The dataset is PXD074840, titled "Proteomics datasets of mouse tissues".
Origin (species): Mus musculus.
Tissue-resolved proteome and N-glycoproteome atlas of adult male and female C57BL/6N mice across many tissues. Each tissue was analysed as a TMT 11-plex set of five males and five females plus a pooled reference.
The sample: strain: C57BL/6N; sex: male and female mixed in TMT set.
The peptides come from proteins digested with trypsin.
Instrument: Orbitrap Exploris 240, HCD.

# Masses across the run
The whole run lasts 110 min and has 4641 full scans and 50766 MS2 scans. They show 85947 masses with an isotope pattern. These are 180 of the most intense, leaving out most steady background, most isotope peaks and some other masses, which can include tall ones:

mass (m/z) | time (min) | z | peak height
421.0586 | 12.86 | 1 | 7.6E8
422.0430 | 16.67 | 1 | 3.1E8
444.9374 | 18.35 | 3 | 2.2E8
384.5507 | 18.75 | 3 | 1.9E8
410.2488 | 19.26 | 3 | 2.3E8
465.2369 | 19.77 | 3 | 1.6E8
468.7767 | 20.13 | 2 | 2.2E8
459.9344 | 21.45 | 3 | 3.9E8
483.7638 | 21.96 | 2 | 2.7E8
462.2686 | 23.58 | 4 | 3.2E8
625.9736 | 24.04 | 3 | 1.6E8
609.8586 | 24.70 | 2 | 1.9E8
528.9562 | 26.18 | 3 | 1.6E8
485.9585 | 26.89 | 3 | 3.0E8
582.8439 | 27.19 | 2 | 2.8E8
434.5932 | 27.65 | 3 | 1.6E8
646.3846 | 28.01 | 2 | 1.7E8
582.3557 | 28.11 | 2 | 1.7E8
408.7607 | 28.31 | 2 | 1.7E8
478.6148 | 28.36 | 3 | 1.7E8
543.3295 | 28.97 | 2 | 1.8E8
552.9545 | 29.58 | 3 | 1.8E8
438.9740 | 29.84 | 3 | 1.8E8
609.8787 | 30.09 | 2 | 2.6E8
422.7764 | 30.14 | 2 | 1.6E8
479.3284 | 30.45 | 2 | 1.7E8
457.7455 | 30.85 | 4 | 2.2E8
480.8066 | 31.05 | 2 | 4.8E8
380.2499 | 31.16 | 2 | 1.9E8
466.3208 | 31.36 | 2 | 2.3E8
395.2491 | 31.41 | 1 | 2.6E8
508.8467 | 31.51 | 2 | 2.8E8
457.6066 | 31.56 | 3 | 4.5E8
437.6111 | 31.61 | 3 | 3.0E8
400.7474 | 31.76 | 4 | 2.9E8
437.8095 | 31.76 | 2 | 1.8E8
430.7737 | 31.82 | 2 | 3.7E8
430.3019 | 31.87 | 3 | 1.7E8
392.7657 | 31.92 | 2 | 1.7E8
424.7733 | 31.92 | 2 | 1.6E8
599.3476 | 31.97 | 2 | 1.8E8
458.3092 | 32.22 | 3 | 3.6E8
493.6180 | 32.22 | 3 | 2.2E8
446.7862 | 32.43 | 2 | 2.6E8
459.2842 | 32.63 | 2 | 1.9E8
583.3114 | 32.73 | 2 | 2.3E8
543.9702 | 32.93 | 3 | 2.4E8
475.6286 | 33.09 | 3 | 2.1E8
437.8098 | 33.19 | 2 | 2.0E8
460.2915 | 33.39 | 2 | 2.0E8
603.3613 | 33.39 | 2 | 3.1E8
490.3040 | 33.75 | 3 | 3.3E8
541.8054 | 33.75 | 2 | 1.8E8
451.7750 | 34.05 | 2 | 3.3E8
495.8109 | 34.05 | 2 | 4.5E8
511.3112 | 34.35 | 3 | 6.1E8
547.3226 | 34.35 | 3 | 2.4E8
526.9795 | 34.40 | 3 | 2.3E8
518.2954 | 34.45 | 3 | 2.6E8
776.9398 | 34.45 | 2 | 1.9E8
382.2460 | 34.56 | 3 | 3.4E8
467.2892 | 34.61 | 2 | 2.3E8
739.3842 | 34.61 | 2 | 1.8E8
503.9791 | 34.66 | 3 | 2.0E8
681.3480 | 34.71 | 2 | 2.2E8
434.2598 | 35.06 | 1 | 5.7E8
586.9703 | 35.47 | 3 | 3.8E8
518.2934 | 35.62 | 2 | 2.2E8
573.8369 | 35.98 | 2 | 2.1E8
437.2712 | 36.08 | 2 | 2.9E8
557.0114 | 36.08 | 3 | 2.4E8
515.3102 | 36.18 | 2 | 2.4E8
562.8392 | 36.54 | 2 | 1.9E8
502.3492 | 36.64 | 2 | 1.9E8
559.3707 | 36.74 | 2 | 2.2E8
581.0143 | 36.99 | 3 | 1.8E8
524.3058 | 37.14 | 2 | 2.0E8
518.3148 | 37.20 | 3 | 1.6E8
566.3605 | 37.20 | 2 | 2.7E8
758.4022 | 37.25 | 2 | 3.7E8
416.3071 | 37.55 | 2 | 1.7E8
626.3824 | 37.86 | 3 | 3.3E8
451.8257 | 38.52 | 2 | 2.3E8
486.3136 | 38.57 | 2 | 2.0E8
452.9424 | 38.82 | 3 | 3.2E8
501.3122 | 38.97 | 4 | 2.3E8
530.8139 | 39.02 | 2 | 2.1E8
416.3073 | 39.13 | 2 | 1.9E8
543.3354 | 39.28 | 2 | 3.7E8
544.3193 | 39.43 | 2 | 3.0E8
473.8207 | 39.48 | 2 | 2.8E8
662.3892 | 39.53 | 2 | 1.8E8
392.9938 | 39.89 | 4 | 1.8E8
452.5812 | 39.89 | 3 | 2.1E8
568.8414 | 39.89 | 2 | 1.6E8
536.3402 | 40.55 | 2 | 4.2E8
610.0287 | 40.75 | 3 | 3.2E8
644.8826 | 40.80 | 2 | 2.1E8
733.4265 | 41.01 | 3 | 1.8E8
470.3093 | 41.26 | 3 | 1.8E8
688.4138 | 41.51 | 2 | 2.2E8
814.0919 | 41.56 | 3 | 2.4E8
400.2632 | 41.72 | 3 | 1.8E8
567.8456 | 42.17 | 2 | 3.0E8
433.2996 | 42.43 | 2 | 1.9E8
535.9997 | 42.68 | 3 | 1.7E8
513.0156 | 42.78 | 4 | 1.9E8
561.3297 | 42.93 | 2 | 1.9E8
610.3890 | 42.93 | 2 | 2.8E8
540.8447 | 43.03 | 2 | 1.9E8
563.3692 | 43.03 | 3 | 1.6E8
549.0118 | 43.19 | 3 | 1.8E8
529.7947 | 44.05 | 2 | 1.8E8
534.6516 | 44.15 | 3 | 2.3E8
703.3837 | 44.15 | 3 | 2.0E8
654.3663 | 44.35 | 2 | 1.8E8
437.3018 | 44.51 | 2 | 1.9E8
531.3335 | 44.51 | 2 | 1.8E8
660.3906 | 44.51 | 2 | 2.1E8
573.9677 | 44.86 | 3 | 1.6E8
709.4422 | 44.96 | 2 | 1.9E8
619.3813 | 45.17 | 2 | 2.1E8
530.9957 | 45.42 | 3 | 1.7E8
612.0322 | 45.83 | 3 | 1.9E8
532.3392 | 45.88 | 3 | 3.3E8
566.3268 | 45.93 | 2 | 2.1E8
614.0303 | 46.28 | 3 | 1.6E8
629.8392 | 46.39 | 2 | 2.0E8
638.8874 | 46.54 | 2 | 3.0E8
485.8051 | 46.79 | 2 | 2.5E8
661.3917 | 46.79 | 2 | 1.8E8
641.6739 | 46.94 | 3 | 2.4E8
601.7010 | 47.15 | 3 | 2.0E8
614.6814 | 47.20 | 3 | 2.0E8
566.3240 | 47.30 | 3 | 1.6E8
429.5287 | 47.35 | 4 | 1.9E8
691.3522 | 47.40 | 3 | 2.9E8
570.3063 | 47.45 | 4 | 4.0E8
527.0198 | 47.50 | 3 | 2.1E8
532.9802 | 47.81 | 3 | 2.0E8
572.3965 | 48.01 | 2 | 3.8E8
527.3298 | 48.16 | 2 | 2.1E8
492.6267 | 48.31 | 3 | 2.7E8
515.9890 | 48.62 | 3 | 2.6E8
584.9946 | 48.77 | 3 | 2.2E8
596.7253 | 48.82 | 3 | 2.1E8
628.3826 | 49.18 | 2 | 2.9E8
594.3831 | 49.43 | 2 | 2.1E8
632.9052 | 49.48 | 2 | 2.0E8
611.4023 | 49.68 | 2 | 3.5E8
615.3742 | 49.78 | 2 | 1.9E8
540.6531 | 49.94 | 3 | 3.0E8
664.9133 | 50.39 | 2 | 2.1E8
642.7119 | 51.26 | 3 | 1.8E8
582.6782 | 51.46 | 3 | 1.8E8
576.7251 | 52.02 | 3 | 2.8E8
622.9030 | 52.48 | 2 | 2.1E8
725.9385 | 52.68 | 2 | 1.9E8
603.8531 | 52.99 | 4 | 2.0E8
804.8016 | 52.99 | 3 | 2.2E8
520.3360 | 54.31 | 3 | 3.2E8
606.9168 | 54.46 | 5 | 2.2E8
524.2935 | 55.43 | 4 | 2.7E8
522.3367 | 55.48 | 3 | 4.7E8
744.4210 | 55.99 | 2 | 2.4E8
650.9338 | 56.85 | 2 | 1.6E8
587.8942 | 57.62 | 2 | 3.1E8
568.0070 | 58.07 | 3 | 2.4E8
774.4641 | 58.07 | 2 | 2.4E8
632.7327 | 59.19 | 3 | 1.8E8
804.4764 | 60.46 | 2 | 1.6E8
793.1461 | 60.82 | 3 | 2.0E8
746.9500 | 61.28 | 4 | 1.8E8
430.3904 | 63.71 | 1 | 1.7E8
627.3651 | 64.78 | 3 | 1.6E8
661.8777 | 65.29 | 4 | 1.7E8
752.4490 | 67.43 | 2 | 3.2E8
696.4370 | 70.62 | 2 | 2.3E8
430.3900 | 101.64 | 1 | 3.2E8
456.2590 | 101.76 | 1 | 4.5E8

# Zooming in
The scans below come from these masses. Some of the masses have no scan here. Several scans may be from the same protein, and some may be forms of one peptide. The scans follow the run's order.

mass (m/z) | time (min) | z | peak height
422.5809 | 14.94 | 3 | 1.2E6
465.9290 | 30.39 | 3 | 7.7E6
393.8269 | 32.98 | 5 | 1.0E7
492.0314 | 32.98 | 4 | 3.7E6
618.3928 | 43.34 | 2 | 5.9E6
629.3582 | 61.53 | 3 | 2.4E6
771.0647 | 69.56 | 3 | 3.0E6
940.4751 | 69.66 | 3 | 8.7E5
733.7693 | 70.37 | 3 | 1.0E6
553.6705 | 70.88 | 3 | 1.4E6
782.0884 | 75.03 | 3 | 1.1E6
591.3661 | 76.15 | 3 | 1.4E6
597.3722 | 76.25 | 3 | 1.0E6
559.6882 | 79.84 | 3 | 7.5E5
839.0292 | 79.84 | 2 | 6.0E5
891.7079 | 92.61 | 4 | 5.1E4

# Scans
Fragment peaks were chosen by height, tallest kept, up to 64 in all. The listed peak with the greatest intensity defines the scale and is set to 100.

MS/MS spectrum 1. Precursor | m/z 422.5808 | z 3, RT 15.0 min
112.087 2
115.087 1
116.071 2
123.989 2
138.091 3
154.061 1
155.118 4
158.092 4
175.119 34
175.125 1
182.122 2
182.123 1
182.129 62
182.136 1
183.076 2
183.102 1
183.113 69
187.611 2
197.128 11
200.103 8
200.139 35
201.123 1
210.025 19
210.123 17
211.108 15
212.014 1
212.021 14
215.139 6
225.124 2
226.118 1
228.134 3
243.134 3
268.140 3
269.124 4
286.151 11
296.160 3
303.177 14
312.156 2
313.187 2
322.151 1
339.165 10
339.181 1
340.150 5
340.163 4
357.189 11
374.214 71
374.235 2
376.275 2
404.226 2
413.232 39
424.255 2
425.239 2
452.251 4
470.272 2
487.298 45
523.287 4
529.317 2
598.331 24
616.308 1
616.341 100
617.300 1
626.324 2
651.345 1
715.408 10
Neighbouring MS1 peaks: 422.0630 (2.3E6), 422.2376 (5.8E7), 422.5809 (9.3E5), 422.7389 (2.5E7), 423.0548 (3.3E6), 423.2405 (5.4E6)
Best hit: no reliable match

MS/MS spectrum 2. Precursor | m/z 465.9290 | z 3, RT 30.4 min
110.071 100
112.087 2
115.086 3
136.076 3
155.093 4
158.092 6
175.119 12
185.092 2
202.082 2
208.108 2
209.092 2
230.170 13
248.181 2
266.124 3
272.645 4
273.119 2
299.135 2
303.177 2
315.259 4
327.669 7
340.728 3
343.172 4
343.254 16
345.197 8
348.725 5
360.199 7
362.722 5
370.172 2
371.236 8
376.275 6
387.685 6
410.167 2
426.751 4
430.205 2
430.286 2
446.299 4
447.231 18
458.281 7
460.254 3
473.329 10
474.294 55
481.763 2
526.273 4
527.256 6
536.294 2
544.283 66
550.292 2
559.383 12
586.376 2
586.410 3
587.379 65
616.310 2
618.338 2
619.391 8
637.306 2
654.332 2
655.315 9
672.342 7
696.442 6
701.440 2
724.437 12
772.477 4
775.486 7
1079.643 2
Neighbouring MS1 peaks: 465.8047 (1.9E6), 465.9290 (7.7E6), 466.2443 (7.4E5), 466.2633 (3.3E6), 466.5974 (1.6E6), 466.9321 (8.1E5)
Best hit: [TMT6plex]-IMIHQPSGGAR
Confidence: confident, 99%
Other candidates: none found
Marked peaks: 110.071 immonium H | 112.087 immonium R-NH3 | 158.092 y1-NH3 | 175.119 y1 | 185.092 int. PS | 202.082 int. SGG | 230.170 cleaved tag | 266.124 int. HQ | 272.645 y6^2+ | 273.119 int. SGGA | 299.135 int. PSGG | 303.177 y3 | 315.259 a1 | 327.669 y7-H2O^2+ | 343.172 y4-NH3 | 343.254 b1 | 360.199 y4 | 362.722 b4^2+ | 370.172 int. QPSG | 426.751 b5^2+ | 430.205 y5-NH3 | 446.299 a2 | 447.231 y5 | 460.254 p-NH3^3+ | 474.294 b2 | 526.273 y6-H2O | 527.256 y6-NH3 | 544.283 y6 | 559.383 a3 | 587.379 b3 | 654.332 y7-H2O | 655.315 y7-NH3 | 672.342 y7 | 696.442 a4 | 724.437 b4

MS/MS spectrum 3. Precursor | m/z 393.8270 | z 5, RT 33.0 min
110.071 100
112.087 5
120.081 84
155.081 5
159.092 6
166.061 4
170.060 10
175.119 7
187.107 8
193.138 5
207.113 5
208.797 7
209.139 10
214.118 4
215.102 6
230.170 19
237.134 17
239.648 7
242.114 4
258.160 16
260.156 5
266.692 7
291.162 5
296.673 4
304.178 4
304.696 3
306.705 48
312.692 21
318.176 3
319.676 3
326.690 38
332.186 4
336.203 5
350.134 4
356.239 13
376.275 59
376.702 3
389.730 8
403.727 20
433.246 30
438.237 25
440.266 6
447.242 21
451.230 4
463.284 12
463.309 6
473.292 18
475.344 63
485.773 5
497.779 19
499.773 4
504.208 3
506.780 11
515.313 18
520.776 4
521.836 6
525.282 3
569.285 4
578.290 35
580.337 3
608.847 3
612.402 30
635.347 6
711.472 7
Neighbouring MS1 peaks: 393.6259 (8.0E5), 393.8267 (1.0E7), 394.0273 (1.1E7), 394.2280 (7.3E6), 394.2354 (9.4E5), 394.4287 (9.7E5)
Best hit: [TMT6plex]-ERHPGSFDVVHVK[TMT6plex]
Confidence: confident, 99%
Other candidates: none found
Marked peaks: 110.071 immonium H | 112.087 immonium R-NH3 | 120.081 immonium F | 155.081 int. PG | 187.107 int. DV-CO | 209.139 int. VH-CO | 215.102 int. DV | 230.170 cleaved tag | 237.134 int. VH | 242.114 int. PGS | 258.160 b2^2+ | 306.705 y3^2+ | 318.176 b3-NH3^2+ | 326.690 b3^2+ | 336.203 int. VVH | 350.134 int. SFD | 356.239 y4^2+ | 376.275 y1 | 403.727 b5^2+ | 438.237 b6-H2O^2+ | 447.242 b6^2+ | 451.230 int. DVVH | 463.284 y6^2+ | 475.344 y2 | 504.208 int. PGSFD | 515.313 b2 | 520.776 b7^2+ | 569.285 b8-H2O^2+ | 578.290 b8^2+ | 580.337 y8^2+ | 608.847 y9^2+ | 612.402 y3 | 635.347 b3-NH3 | 711.472 y4

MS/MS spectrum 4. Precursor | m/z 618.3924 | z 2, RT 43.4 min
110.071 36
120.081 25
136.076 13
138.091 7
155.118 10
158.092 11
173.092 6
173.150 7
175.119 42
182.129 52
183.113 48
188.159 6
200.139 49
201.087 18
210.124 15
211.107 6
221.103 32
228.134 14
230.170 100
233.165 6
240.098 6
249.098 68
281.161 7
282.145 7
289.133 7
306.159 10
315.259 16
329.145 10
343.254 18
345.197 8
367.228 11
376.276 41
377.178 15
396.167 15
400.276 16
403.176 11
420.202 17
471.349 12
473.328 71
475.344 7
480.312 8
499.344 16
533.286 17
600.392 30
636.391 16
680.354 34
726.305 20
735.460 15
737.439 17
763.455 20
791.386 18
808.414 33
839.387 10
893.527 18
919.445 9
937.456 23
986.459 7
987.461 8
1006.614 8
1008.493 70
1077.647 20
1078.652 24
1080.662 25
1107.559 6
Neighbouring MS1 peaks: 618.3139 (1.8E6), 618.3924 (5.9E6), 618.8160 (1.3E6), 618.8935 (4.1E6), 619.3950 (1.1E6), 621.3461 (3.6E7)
Best hit: [TMT6plex]-LGVTYPK[TMT6plex]
Confidence: confident, 99%
Other candidates: none found
Marked peaks: 136.076 immonium Y | 230.170 cleaved tag | 315.259 a1 | 343.254 b1 | 376.276 y1 | 400.276 b2 | 471.349 a3 | 473.328 y2 | 499.344 b3 | 600.392 b4 | 636.391 y3 | 735.460 a5 | 737.439 y4 | 763.455 b5 | 893.527 y6

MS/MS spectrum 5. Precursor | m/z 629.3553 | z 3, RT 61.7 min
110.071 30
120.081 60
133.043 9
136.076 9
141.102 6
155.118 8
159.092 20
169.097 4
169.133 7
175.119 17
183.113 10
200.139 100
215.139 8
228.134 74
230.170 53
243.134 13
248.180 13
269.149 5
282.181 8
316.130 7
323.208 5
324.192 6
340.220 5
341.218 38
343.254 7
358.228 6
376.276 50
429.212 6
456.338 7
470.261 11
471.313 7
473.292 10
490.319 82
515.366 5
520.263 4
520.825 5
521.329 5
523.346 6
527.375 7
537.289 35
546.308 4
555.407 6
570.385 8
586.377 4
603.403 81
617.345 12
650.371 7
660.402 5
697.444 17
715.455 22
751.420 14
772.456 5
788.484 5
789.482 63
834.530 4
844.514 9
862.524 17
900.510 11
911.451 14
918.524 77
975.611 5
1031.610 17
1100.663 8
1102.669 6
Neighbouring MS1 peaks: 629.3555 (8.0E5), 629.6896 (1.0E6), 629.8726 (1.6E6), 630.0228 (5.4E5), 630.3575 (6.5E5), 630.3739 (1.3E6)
Best hit: [TMT6plex]-ILATSFIC[Carbamidomethyl]TLPAGHR
Confidence: confident, 99%
Other candidates: none found
Marked peaks: 110.071 immonium H | 120.081 immonium F | 133.043 immonium C(cam) | 175.119 y1 | 230.170 cleaved tag | 269.149 y5^2+ | 282.181 int. LPA | 343.254 b1 | 456.338 b2 | 520.263 y5-NH3 | 527.375 b3 | 537.289 y5 | 650.371 y6 | 697.444 b5-H2O | 715.455 b5 | 751.420 y7 | 834.530 a6 | 844.514 b6-H2O | 862.524 b6 | 911.451 y8 | 975.611 b7

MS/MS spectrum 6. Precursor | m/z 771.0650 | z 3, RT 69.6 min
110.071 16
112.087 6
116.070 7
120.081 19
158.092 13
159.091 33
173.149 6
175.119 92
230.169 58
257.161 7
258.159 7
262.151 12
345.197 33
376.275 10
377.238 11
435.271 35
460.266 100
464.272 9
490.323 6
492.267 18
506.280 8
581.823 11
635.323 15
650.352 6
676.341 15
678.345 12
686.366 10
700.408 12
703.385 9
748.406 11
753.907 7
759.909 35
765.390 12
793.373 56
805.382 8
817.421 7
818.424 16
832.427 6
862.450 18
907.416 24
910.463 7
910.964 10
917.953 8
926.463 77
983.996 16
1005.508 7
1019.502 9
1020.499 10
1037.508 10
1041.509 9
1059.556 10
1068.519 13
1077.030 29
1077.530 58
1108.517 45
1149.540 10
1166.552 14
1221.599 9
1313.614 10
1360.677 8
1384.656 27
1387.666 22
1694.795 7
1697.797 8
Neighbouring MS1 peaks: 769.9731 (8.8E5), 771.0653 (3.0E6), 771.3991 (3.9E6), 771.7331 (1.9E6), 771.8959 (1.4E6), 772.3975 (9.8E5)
Best hit: [TMT6plex]-DFWDNLEK[TMT6plex]ETDWVR
Confidence: confident, 99%
Other candidates: none found
Marked peaks: 112.087 immonium R-NH3 | 120.081 immonium F | 158.092 y1-NH3 | 159.091 immonium W | 175.119 y1 | 230.169 cleaved tag | 257.161 y2-NH3 | 345.197 b1 | 460.266 y3 | 464.272 a2 | 492.267 b2 | 581.823 y7^2+ | 650.352 a3 | 676.341 y5 | 678.345 b3 | 703.385 int. K[TMT6plex]ETD | 753.907 b8^2+ | 759.909 y10^2+ | 765.390 p-NH3^3+ | 793.373 b4 | 805.382 y6 | 817.421 y11^2+ | 818.424 b9^2+ | 907.416 b5 | 910.463 y12^2+ | 910.964 y12^2+ isotope | 917.953 b11-NH3^2+ | 926.463 b11^2+ | 983.996 y13^2+ | 1019.502 b12^2+ | 1020.499 b6 | 1149.540 b7
Apparently also in the isolation window: [TMT6plex]-FEELNMDLFR/2 at m/z 771.90, with 435.271 y3 | 506.280 b2 | 635.323 b3 | 748.406 b4 | 862.450 b5 | 1037.508 y8 | 1108.517 b7 | 1166.552 y9 | 1221.599 b8

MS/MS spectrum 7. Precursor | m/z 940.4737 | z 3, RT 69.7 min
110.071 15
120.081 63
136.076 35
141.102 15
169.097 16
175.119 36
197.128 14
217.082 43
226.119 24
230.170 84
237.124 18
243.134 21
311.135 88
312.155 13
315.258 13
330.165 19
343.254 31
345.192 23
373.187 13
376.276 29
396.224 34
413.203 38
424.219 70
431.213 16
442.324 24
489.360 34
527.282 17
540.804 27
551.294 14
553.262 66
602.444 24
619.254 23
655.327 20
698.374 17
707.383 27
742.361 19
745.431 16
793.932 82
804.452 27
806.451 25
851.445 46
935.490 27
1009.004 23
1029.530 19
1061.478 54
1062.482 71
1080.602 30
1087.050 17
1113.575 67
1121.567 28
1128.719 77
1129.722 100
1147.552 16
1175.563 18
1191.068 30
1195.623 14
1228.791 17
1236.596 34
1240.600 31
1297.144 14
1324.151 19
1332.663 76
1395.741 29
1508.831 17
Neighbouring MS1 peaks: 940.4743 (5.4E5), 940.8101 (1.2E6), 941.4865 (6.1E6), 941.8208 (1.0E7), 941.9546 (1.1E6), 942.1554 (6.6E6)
Best hit: TDITYPAGFMDVISIDK[TMT6plex]TGENFR
Confidence: confident, 99%
Other candidates: none found
Marked peaks: 120.081 immonium F | 136.076 immonium Y | 175.119 y1 | 217.082 b2 | 226.119 int. PAG | 230.170 cleaved tag | 312.155 b3-H2O | 330.165 b3 | 373.187 int. PAGF | 413.203 b4-H2O | 431.213 b4 | 540.804 y7^2+ | 619.254 int. PAGFMD | 698.374 y10^2+ | 804.452 y12^2+ | 1029.530 y16^2+ | 1080.602 y7 | 1113.575 y18^2+ | 1195.623 y8 | 1395.741 y10 | 1508.831 y11

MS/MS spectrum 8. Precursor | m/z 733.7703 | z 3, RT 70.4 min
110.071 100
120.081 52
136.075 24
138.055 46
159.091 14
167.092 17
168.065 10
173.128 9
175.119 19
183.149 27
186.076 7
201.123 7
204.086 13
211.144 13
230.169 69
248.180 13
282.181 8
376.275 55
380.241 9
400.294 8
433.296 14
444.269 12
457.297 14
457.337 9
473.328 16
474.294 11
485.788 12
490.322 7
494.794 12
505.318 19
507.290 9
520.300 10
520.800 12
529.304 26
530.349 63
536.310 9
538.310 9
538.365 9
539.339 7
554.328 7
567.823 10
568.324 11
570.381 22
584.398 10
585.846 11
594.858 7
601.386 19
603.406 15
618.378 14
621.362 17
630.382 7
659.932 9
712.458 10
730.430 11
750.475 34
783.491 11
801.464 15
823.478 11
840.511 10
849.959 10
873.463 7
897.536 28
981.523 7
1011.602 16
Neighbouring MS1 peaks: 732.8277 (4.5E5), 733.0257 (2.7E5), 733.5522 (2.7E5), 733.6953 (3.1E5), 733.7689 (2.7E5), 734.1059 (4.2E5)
Best hit: [TMT6plex]-LFLFHTSLPIAEAPGK[TMT6plex]
Confidence: confident, 99%
Other candidates: none found
Marked peaks: 110.071 immonium H | 120.081 immonium F | 173.128 int. SL-CO | 183.149 int. LP-CO | 201.123 int. SL | 211.144 int. LP | 230.169 cleaved tag | 282.181 int. PIA | 376.275 y1 | 433.296 y2 | 444.269 b5^2+ | 485.788 b6-H2O^2+ | 490.322 b2 | 494.794 b6^2+ | 529.304 b7-H2O^2+ | 530.349 y3 | 538.310 b7^2+ | 554.328 y9-NH3^2+ | 585.846 b8-H2O^2+ | 594.858 b8^2+ | 601.386 y4 | 603.406 b3 | 730.430 y5 | 750.475 b4 | 801.464 y6 | 1011.602 y8

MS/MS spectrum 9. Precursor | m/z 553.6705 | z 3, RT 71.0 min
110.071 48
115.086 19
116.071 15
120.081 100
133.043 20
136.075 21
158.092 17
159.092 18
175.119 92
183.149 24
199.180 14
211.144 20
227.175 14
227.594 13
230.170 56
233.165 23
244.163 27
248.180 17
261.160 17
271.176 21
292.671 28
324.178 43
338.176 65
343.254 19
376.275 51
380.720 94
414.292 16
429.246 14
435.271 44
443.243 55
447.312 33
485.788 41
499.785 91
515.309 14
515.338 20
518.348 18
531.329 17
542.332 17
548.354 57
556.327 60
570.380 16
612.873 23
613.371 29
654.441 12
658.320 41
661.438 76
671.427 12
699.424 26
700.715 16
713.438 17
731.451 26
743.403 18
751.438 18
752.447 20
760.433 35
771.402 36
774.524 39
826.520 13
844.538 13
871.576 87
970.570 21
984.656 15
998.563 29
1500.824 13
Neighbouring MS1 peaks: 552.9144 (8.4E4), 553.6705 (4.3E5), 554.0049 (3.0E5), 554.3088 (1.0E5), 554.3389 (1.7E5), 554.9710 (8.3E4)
Best hit: [TMT6plex]-REC[Carbamidomethyl]LPLIIFLR
Confidence: confident, 99%
Other candidates: none found
Marked peaks: 120.081 immonium F | 133.043 immonium C(cam) | 158.092 y1-NH3 | 175.119 y1 | 183.149 int. LP-CO | 199.180 int. LI-CO | 211.144 int. LP | 227.175 int. LI | 230.170 cleaved tag | 233.165 int. IF-CO | 261.160 int. IF | 271.176 y2-NH3 | 338.176 b3^2+ | 435.271 y3 | 443.243 b5^2+ | 499.785 b6^2+ | 515.309 b2 | 531.329 y4-NH3 | 548.354 y4 | 556.327 b7^2+ | 612.873 b8^2+ | 613.371 b8^2+ isotope | 658.320 b3-NH3 | 661.438 y5 | 771.402 b4-NH3 | 774.524 y6 | 871.576 y7 | 970.570 a6 | 984.656 y8 | 998.563 b6

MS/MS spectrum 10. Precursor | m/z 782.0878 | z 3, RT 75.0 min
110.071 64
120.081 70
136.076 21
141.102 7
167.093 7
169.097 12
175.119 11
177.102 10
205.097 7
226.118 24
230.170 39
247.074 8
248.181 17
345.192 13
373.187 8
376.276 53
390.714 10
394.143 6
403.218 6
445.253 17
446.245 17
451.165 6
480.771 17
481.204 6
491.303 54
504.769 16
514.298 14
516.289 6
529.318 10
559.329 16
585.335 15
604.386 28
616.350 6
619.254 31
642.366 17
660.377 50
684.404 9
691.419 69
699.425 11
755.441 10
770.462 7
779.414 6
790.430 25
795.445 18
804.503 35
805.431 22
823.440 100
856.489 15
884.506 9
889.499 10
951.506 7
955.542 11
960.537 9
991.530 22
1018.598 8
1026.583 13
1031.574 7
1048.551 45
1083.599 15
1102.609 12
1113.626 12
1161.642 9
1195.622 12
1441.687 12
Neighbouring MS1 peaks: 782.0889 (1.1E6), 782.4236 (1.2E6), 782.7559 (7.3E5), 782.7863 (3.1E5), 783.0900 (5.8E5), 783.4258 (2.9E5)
Best hit: [TMT6plex]-TDITYPAGFMDVISIDK[TMT6plex]
Confidence: confident, 99%
Other candidates: none found
Marked peaks: 120.081 immonium F | 136.076 immonium Y | 141.102 int. PA-CO | 169.097 int. PA | 177.102 int. GF-CO | 205.097 int. GF | 226.118 int. PAG | 230.170 cleaved tag | 247.074 int. MD | 373.187 int. PAGF | 376.276 y1 | 394.143 int. FMD | 446.245 b2 | 451.165 int. GFMD | 491.303 y2 | 559.329 b3 | 604.386 y3 | 619.254 int. PAGFMD | 642.366 b4-H2O | 660.377 b4 | 691.419 y4 | 795.445 a5 | 804.503 y5 | 805.431 b5-H2O | 823.440 b5 | 991.530 b7 | 1018.598 y7 | 1048.551 b8 | 1195.622 b9 | 1441.687 b11

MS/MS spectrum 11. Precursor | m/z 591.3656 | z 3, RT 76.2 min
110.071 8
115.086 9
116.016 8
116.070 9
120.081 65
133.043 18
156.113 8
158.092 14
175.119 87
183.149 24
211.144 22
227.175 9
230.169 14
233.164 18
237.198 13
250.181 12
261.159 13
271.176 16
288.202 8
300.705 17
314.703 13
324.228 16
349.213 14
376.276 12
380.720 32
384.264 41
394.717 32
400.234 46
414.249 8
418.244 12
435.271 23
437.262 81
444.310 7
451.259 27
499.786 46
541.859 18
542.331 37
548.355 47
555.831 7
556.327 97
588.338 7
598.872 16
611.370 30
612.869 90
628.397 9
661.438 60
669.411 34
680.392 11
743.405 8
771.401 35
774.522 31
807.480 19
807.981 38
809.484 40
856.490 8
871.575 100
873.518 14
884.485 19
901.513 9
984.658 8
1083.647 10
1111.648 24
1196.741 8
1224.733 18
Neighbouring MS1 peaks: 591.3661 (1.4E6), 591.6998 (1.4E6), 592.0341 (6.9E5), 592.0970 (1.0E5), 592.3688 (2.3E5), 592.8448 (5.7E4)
Relative to scan 9, this peptide measures about 113.09 Da heavier. The peaks in common include that scan's y1, y3, y4, y5, y6, y7 and y8. Moved by the same mass, divided by the ion's charge: that scan's b2 to 628.397 (b3 here), b3^2+ to 394.717 (b4^2+ here), b5^2+ to 499.786 (b6^2+ here), b6 to 1111.648 (b7 here), b6^2+ to 556.327 (b7^2+ here).
Best hit: [TMT6plex]-LREC[Carbamidomethyl]LPLIIFLR
Confidence: confident, 99%
Other candidates: none found
Marked peaks: 120.081 immonium F | 133.043 immonium C(cam) | 158.092 y1-NH3 | 175.119 y1 | 183.149 int. LP-CO | 211.144 int. LP | 227.175 int. LI | 230.169 cleaved tag | 233.164 int. IF-CO | 250.181 b2^2+ | 261.159 int. IF | 271.176 y2-NH3 | 288.202 y2 | 314.703 b3^2+ | 324.228 int. LPL | 394.717 b4^2+ | 418.244 y3-NH3 | 435.271 y3 | 451.259 b5^2+ | 499.786 b6^2+ | 548.355 y4 | 556.327 b7^2+ | 611.370 b3-NH3 | 612.869 b8^2+ | 628.397 b3 | 661.438 y5 | 669.411 b9^2+ | 771.401 b4-NH3 | 774.522 y6 | 871.575 y7 | 873.518 a5 | 884.485 b5-NH3 | 901.513 b5 | 984.658 y8 | 1083.647 a7 | 1111.648 b7 | 1196.741 a8 | 1224.733 b8

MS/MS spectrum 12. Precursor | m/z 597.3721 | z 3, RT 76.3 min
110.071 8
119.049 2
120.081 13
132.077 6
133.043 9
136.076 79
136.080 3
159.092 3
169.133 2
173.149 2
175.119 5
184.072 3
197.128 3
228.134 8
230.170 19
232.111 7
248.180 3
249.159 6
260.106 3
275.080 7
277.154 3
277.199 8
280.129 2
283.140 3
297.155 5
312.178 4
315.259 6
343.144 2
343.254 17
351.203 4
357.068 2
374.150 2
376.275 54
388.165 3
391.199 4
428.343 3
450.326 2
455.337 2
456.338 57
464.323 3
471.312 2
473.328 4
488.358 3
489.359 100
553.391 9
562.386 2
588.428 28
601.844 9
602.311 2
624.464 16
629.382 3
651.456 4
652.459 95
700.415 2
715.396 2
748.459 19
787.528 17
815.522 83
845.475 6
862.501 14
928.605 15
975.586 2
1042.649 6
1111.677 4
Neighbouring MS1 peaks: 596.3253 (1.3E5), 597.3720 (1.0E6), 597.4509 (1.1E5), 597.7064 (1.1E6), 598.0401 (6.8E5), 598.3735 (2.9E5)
Best hit: [TMT6plex]-LLPVYLNC[Carbamidomethyl]VLK[TMT6plex]
Confidence: confident, 99%
Other candidates: none found
Marked peaks: 133.043 immonium C(cam) | 136.076 immonium Y | 169.133 int. PV-CO | 197.128 int. PV | 228.134 int. LN | 230.170 cleaved tag | 232.111 int. C[Carbamidomethyl]V-CO | 249.159 int. YL-CO | 260.106 int. C[Carbamidomethyl]V | 275.080 int. NC[Carbamidomethyl] | 277.154 int. YL | 315.259 a1 | 343.254 b1 | 374.150 int. NC[Carbamidomethyl]V | 376.275 y1 | 388.165 int. LNC[Carbamidomethyl] | 391.199 int. YLN | 428.343 a2 | 456.338 b2 | 489.359 y2 | 553.391 b3 | 588.428 y3 | 624.464 a4 | 652.459 b4 | 748.459 y4 | 787.528 a5 | 815.522 b5 | 845.475 y5-NH3 | 862.501 y5 | 928.605 b6 | 975.586 y6 | 1042.649 b7

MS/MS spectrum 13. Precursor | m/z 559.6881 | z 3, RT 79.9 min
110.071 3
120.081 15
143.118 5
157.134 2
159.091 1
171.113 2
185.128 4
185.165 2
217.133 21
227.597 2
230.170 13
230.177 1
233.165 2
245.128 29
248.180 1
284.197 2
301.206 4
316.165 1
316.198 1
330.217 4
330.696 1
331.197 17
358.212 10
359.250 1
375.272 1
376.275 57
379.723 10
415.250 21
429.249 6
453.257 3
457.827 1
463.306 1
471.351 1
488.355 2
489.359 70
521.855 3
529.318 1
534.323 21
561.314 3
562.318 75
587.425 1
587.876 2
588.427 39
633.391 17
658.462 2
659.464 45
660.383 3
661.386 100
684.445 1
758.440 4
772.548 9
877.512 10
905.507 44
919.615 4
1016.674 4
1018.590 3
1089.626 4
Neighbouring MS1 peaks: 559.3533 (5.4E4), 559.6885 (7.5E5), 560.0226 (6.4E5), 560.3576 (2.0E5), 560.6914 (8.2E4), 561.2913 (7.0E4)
Best hit: [TMT6plex]-ANFVPFIAVLK[TMT6plex]
Confidence: confident, 99%
Other candidates: none found
Marked peaks: 120.081 immonium F | 143.118 int. AV-CO | 157.134 int. IA-CO | 171.113 int. AV | 185.128 int. IA | 217.133 int. PF-CO | 230.170 cleaved tag | 245.128 int. PF | 284.197 int. IAV | 301.206 b1 | 358.212 int. PFI | 359.250 y1-NH3 | 376.275 y1 | 415.250 b2 | 429.249 int. PFIA | 471.351 y2-H2O | 489.359 y2 | 534.323 a3 | 562.318 b3 | 588.427 y3 | 633.391 a4 | 659.464 y4 | 661.386 b4 | 758.440 b5 | 772.548 y5 | 877.512 a6 | 905.507 b6 | 919.615 y6 | 1016.674 y7 | 1018.590 b7 | 1089.626 b8

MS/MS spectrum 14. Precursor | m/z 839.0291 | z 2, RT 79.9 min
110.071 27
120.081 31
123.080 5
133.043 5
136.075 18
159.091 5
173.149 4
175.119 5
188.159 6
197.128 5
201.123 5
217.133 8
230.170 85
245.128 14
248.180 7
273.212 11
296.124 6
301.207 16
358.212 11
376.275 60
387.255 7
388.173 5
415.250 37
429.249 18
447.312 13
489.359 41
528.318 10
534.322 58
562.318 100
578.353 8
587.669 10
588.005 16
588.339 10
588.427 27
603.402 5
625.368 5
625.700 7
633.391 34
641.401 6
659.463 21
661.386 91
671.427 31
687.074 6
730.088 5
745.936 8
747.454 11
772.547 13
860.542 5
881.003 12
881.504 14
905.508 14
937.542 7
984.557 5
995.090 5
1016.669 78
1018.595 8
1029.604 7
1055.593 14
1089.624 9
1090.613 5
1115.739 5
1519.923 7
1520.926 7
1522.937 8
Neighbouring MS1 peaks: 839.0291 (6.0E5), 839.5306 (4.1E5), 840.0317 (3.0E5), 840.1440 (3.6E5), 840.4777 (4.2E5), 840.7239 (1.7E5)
Same neutral mass as scan 13, at another charge and at about the same time. Shared peaks include scan 13's b7, b8, y1, y2, y3, y4, y5 and y7.
Best hit: [TMT6plex]-ANFVPFIAVLK[TMT6plex]
Confidence: confident, 99%
Other candidates: none found
Marked peaks: 120.081 immonium F | 197.128 int. VP | 217.133 int. PF-CO | 230.170 cleaved tag | 245.128 int. PF | 273.212 a1 | 301.207 b1 | 358.212 int. PFI | 376.275 y1 | 387.255 a2 | 415.250 b2 | 429.249 int. PFIA | 489.359 y2 | 528.318 int. PFIAV | 534.322 a3 | 562.318 b3 | 588.427 y3 | 633.391 a4 | 641.401 int. PFIAVL | 659.463 y4 | 661.386 b4 | 772.547 y5 | 905.508 b6 | 1016.669 y7 | 1018.595 b7 | 1089.624 b8 | 1115.739 y8

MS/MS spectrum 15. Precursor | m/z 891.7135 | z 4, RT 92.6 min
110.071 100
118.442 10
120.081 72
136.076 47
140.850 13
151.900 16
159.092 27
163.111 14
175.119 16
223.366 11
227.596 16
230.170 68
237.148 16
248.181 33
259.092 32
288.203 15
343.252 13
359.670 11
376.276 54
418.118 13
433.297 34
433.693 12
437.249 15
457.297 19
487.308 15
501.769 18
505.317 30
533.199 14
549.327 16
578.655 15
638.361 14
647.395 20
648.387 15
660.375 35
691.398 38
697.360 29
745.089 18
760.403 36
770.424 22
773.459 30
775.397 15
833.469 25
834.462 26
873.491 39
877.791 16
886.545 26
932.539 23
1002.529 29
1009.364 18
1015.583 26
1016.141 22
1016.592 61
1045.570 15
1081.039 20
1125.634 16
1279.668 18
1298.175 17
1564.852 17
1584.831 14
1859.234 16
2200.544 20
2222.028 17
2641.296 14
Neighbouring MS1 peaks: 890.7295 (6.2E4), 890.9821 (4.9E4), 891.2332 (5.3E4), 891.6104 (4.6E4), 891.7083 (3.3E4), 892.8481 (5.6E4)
Best hit: [TMT6plex]-TVSNELEEEELATLSEEDIVTAVAAWEK[TMT6plex]
Confidence: fairly confident, 90%
Other candidates: none found
Marked peaks: 159.092 immonium W | 230.170 cleaved tag | 376.276 y1 | 487.308 y2-H2O | 505.317 y2 | 691.398 y3 | 760.403 b5 | 833.469 y5 | 873.491 b6 | 932.539 y6 | 1002.529 b7
Apparently also in the isolation window: [TMT6plex]-TIESILEPVAQQISHLVIMHEEGEVDGK[TMT6plex]/4 at m/z 890.73, with 433.297 y2 | 647.395 y4 | 660.375 b4 | 773.459 b5 | 886.545 b6 | 1015.583 b7

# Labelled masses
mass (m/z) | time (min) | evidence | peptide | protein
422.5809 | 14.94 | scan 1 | unknown | -
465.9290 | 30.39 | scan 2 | [TMT6plex]-IMIHQPSGGAR | Clpp
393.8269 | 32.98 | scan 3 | [TMT6plex]-ERHPGSFDVVHVK[TMT6plex] | Rps4x
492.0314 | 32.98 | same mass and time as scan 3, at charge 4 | [TMT6plex]-ERHPGSFDVVHVK[TMT6plex] | Rps4x
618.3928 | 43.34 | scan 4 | [TMT6plex]-LGVTYPK[TMT6plex] | Uap1l1 (or a close relative)
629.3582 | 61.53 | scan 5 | [TMT6plex]-ILATSFIC[Carbamidomethyl]TLPAGHR | Mars1
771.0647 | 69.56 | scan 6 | [TMT6plex]-DFWDNLEK[TMT6plex]ETDWVR | Apoa1
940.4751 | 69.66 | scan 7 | TDITYPAGFMDVISIDK[TMT6plex]TGENFR | Rps4x
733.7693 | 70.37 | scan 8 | [TMT6plex]-LFLFHTSLPIAEAPGK[TMT6plex] | Sec24c
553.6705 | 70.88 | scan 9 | [TMT6plex]-REC[Carbamidomethyl]LPLIIFLR | Rps4x
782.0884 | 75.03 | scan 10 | [TMT6plex]-TDITYPAGFMDVISIDK[TMT6plex] | Rps4x
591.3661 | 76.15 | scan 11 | [TMT6plex]-LREC[Carbamidomethyl]LPLIIFLR | Rps4x
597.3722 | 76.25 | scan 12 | [TMT6plex]-LLPVYLNC[Carbamidomethyl]VLK[TMT6plex] | Sec24c
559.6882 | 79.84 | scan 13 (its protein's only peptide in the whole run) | [TMT6plex]-ANFVPFIAVLK[TMT6plex] | Afg1l (rests on one peptide)
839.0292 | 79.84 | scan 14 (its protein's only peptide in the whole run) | [TMT6plex]-ANFVPFIAVLK[TMT6plex] | Afg1l (rests on one peptide)
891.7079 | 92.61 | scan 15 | [TMT6plex]-TVSNELEEEELATLSEEDIVTAVAAWEK[TMT6plex] | Mars1

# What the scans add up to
- Scans 3, 7, 9, 10 and 11: 5 peptides of Small ribosomal subunit protein eS4 (Rps4x, P62702). These scans cover residues 38-49, 78-100 and 199-211 of its 263 residues.
- Scans 5 and 15: 2 peptides of Methionine--tRNA ligase, cytoplasmic (Mars1, Q68FL6). These scans cover residues 217-244 and 782-796 of its 902 residues.
- Scans 8 and 12: 2 peptides of SEC24 homolog C, COPII coat complex component (Sec24c, G3X972). These scans cover residues 641-656 and 905-915 of its 1096 residues.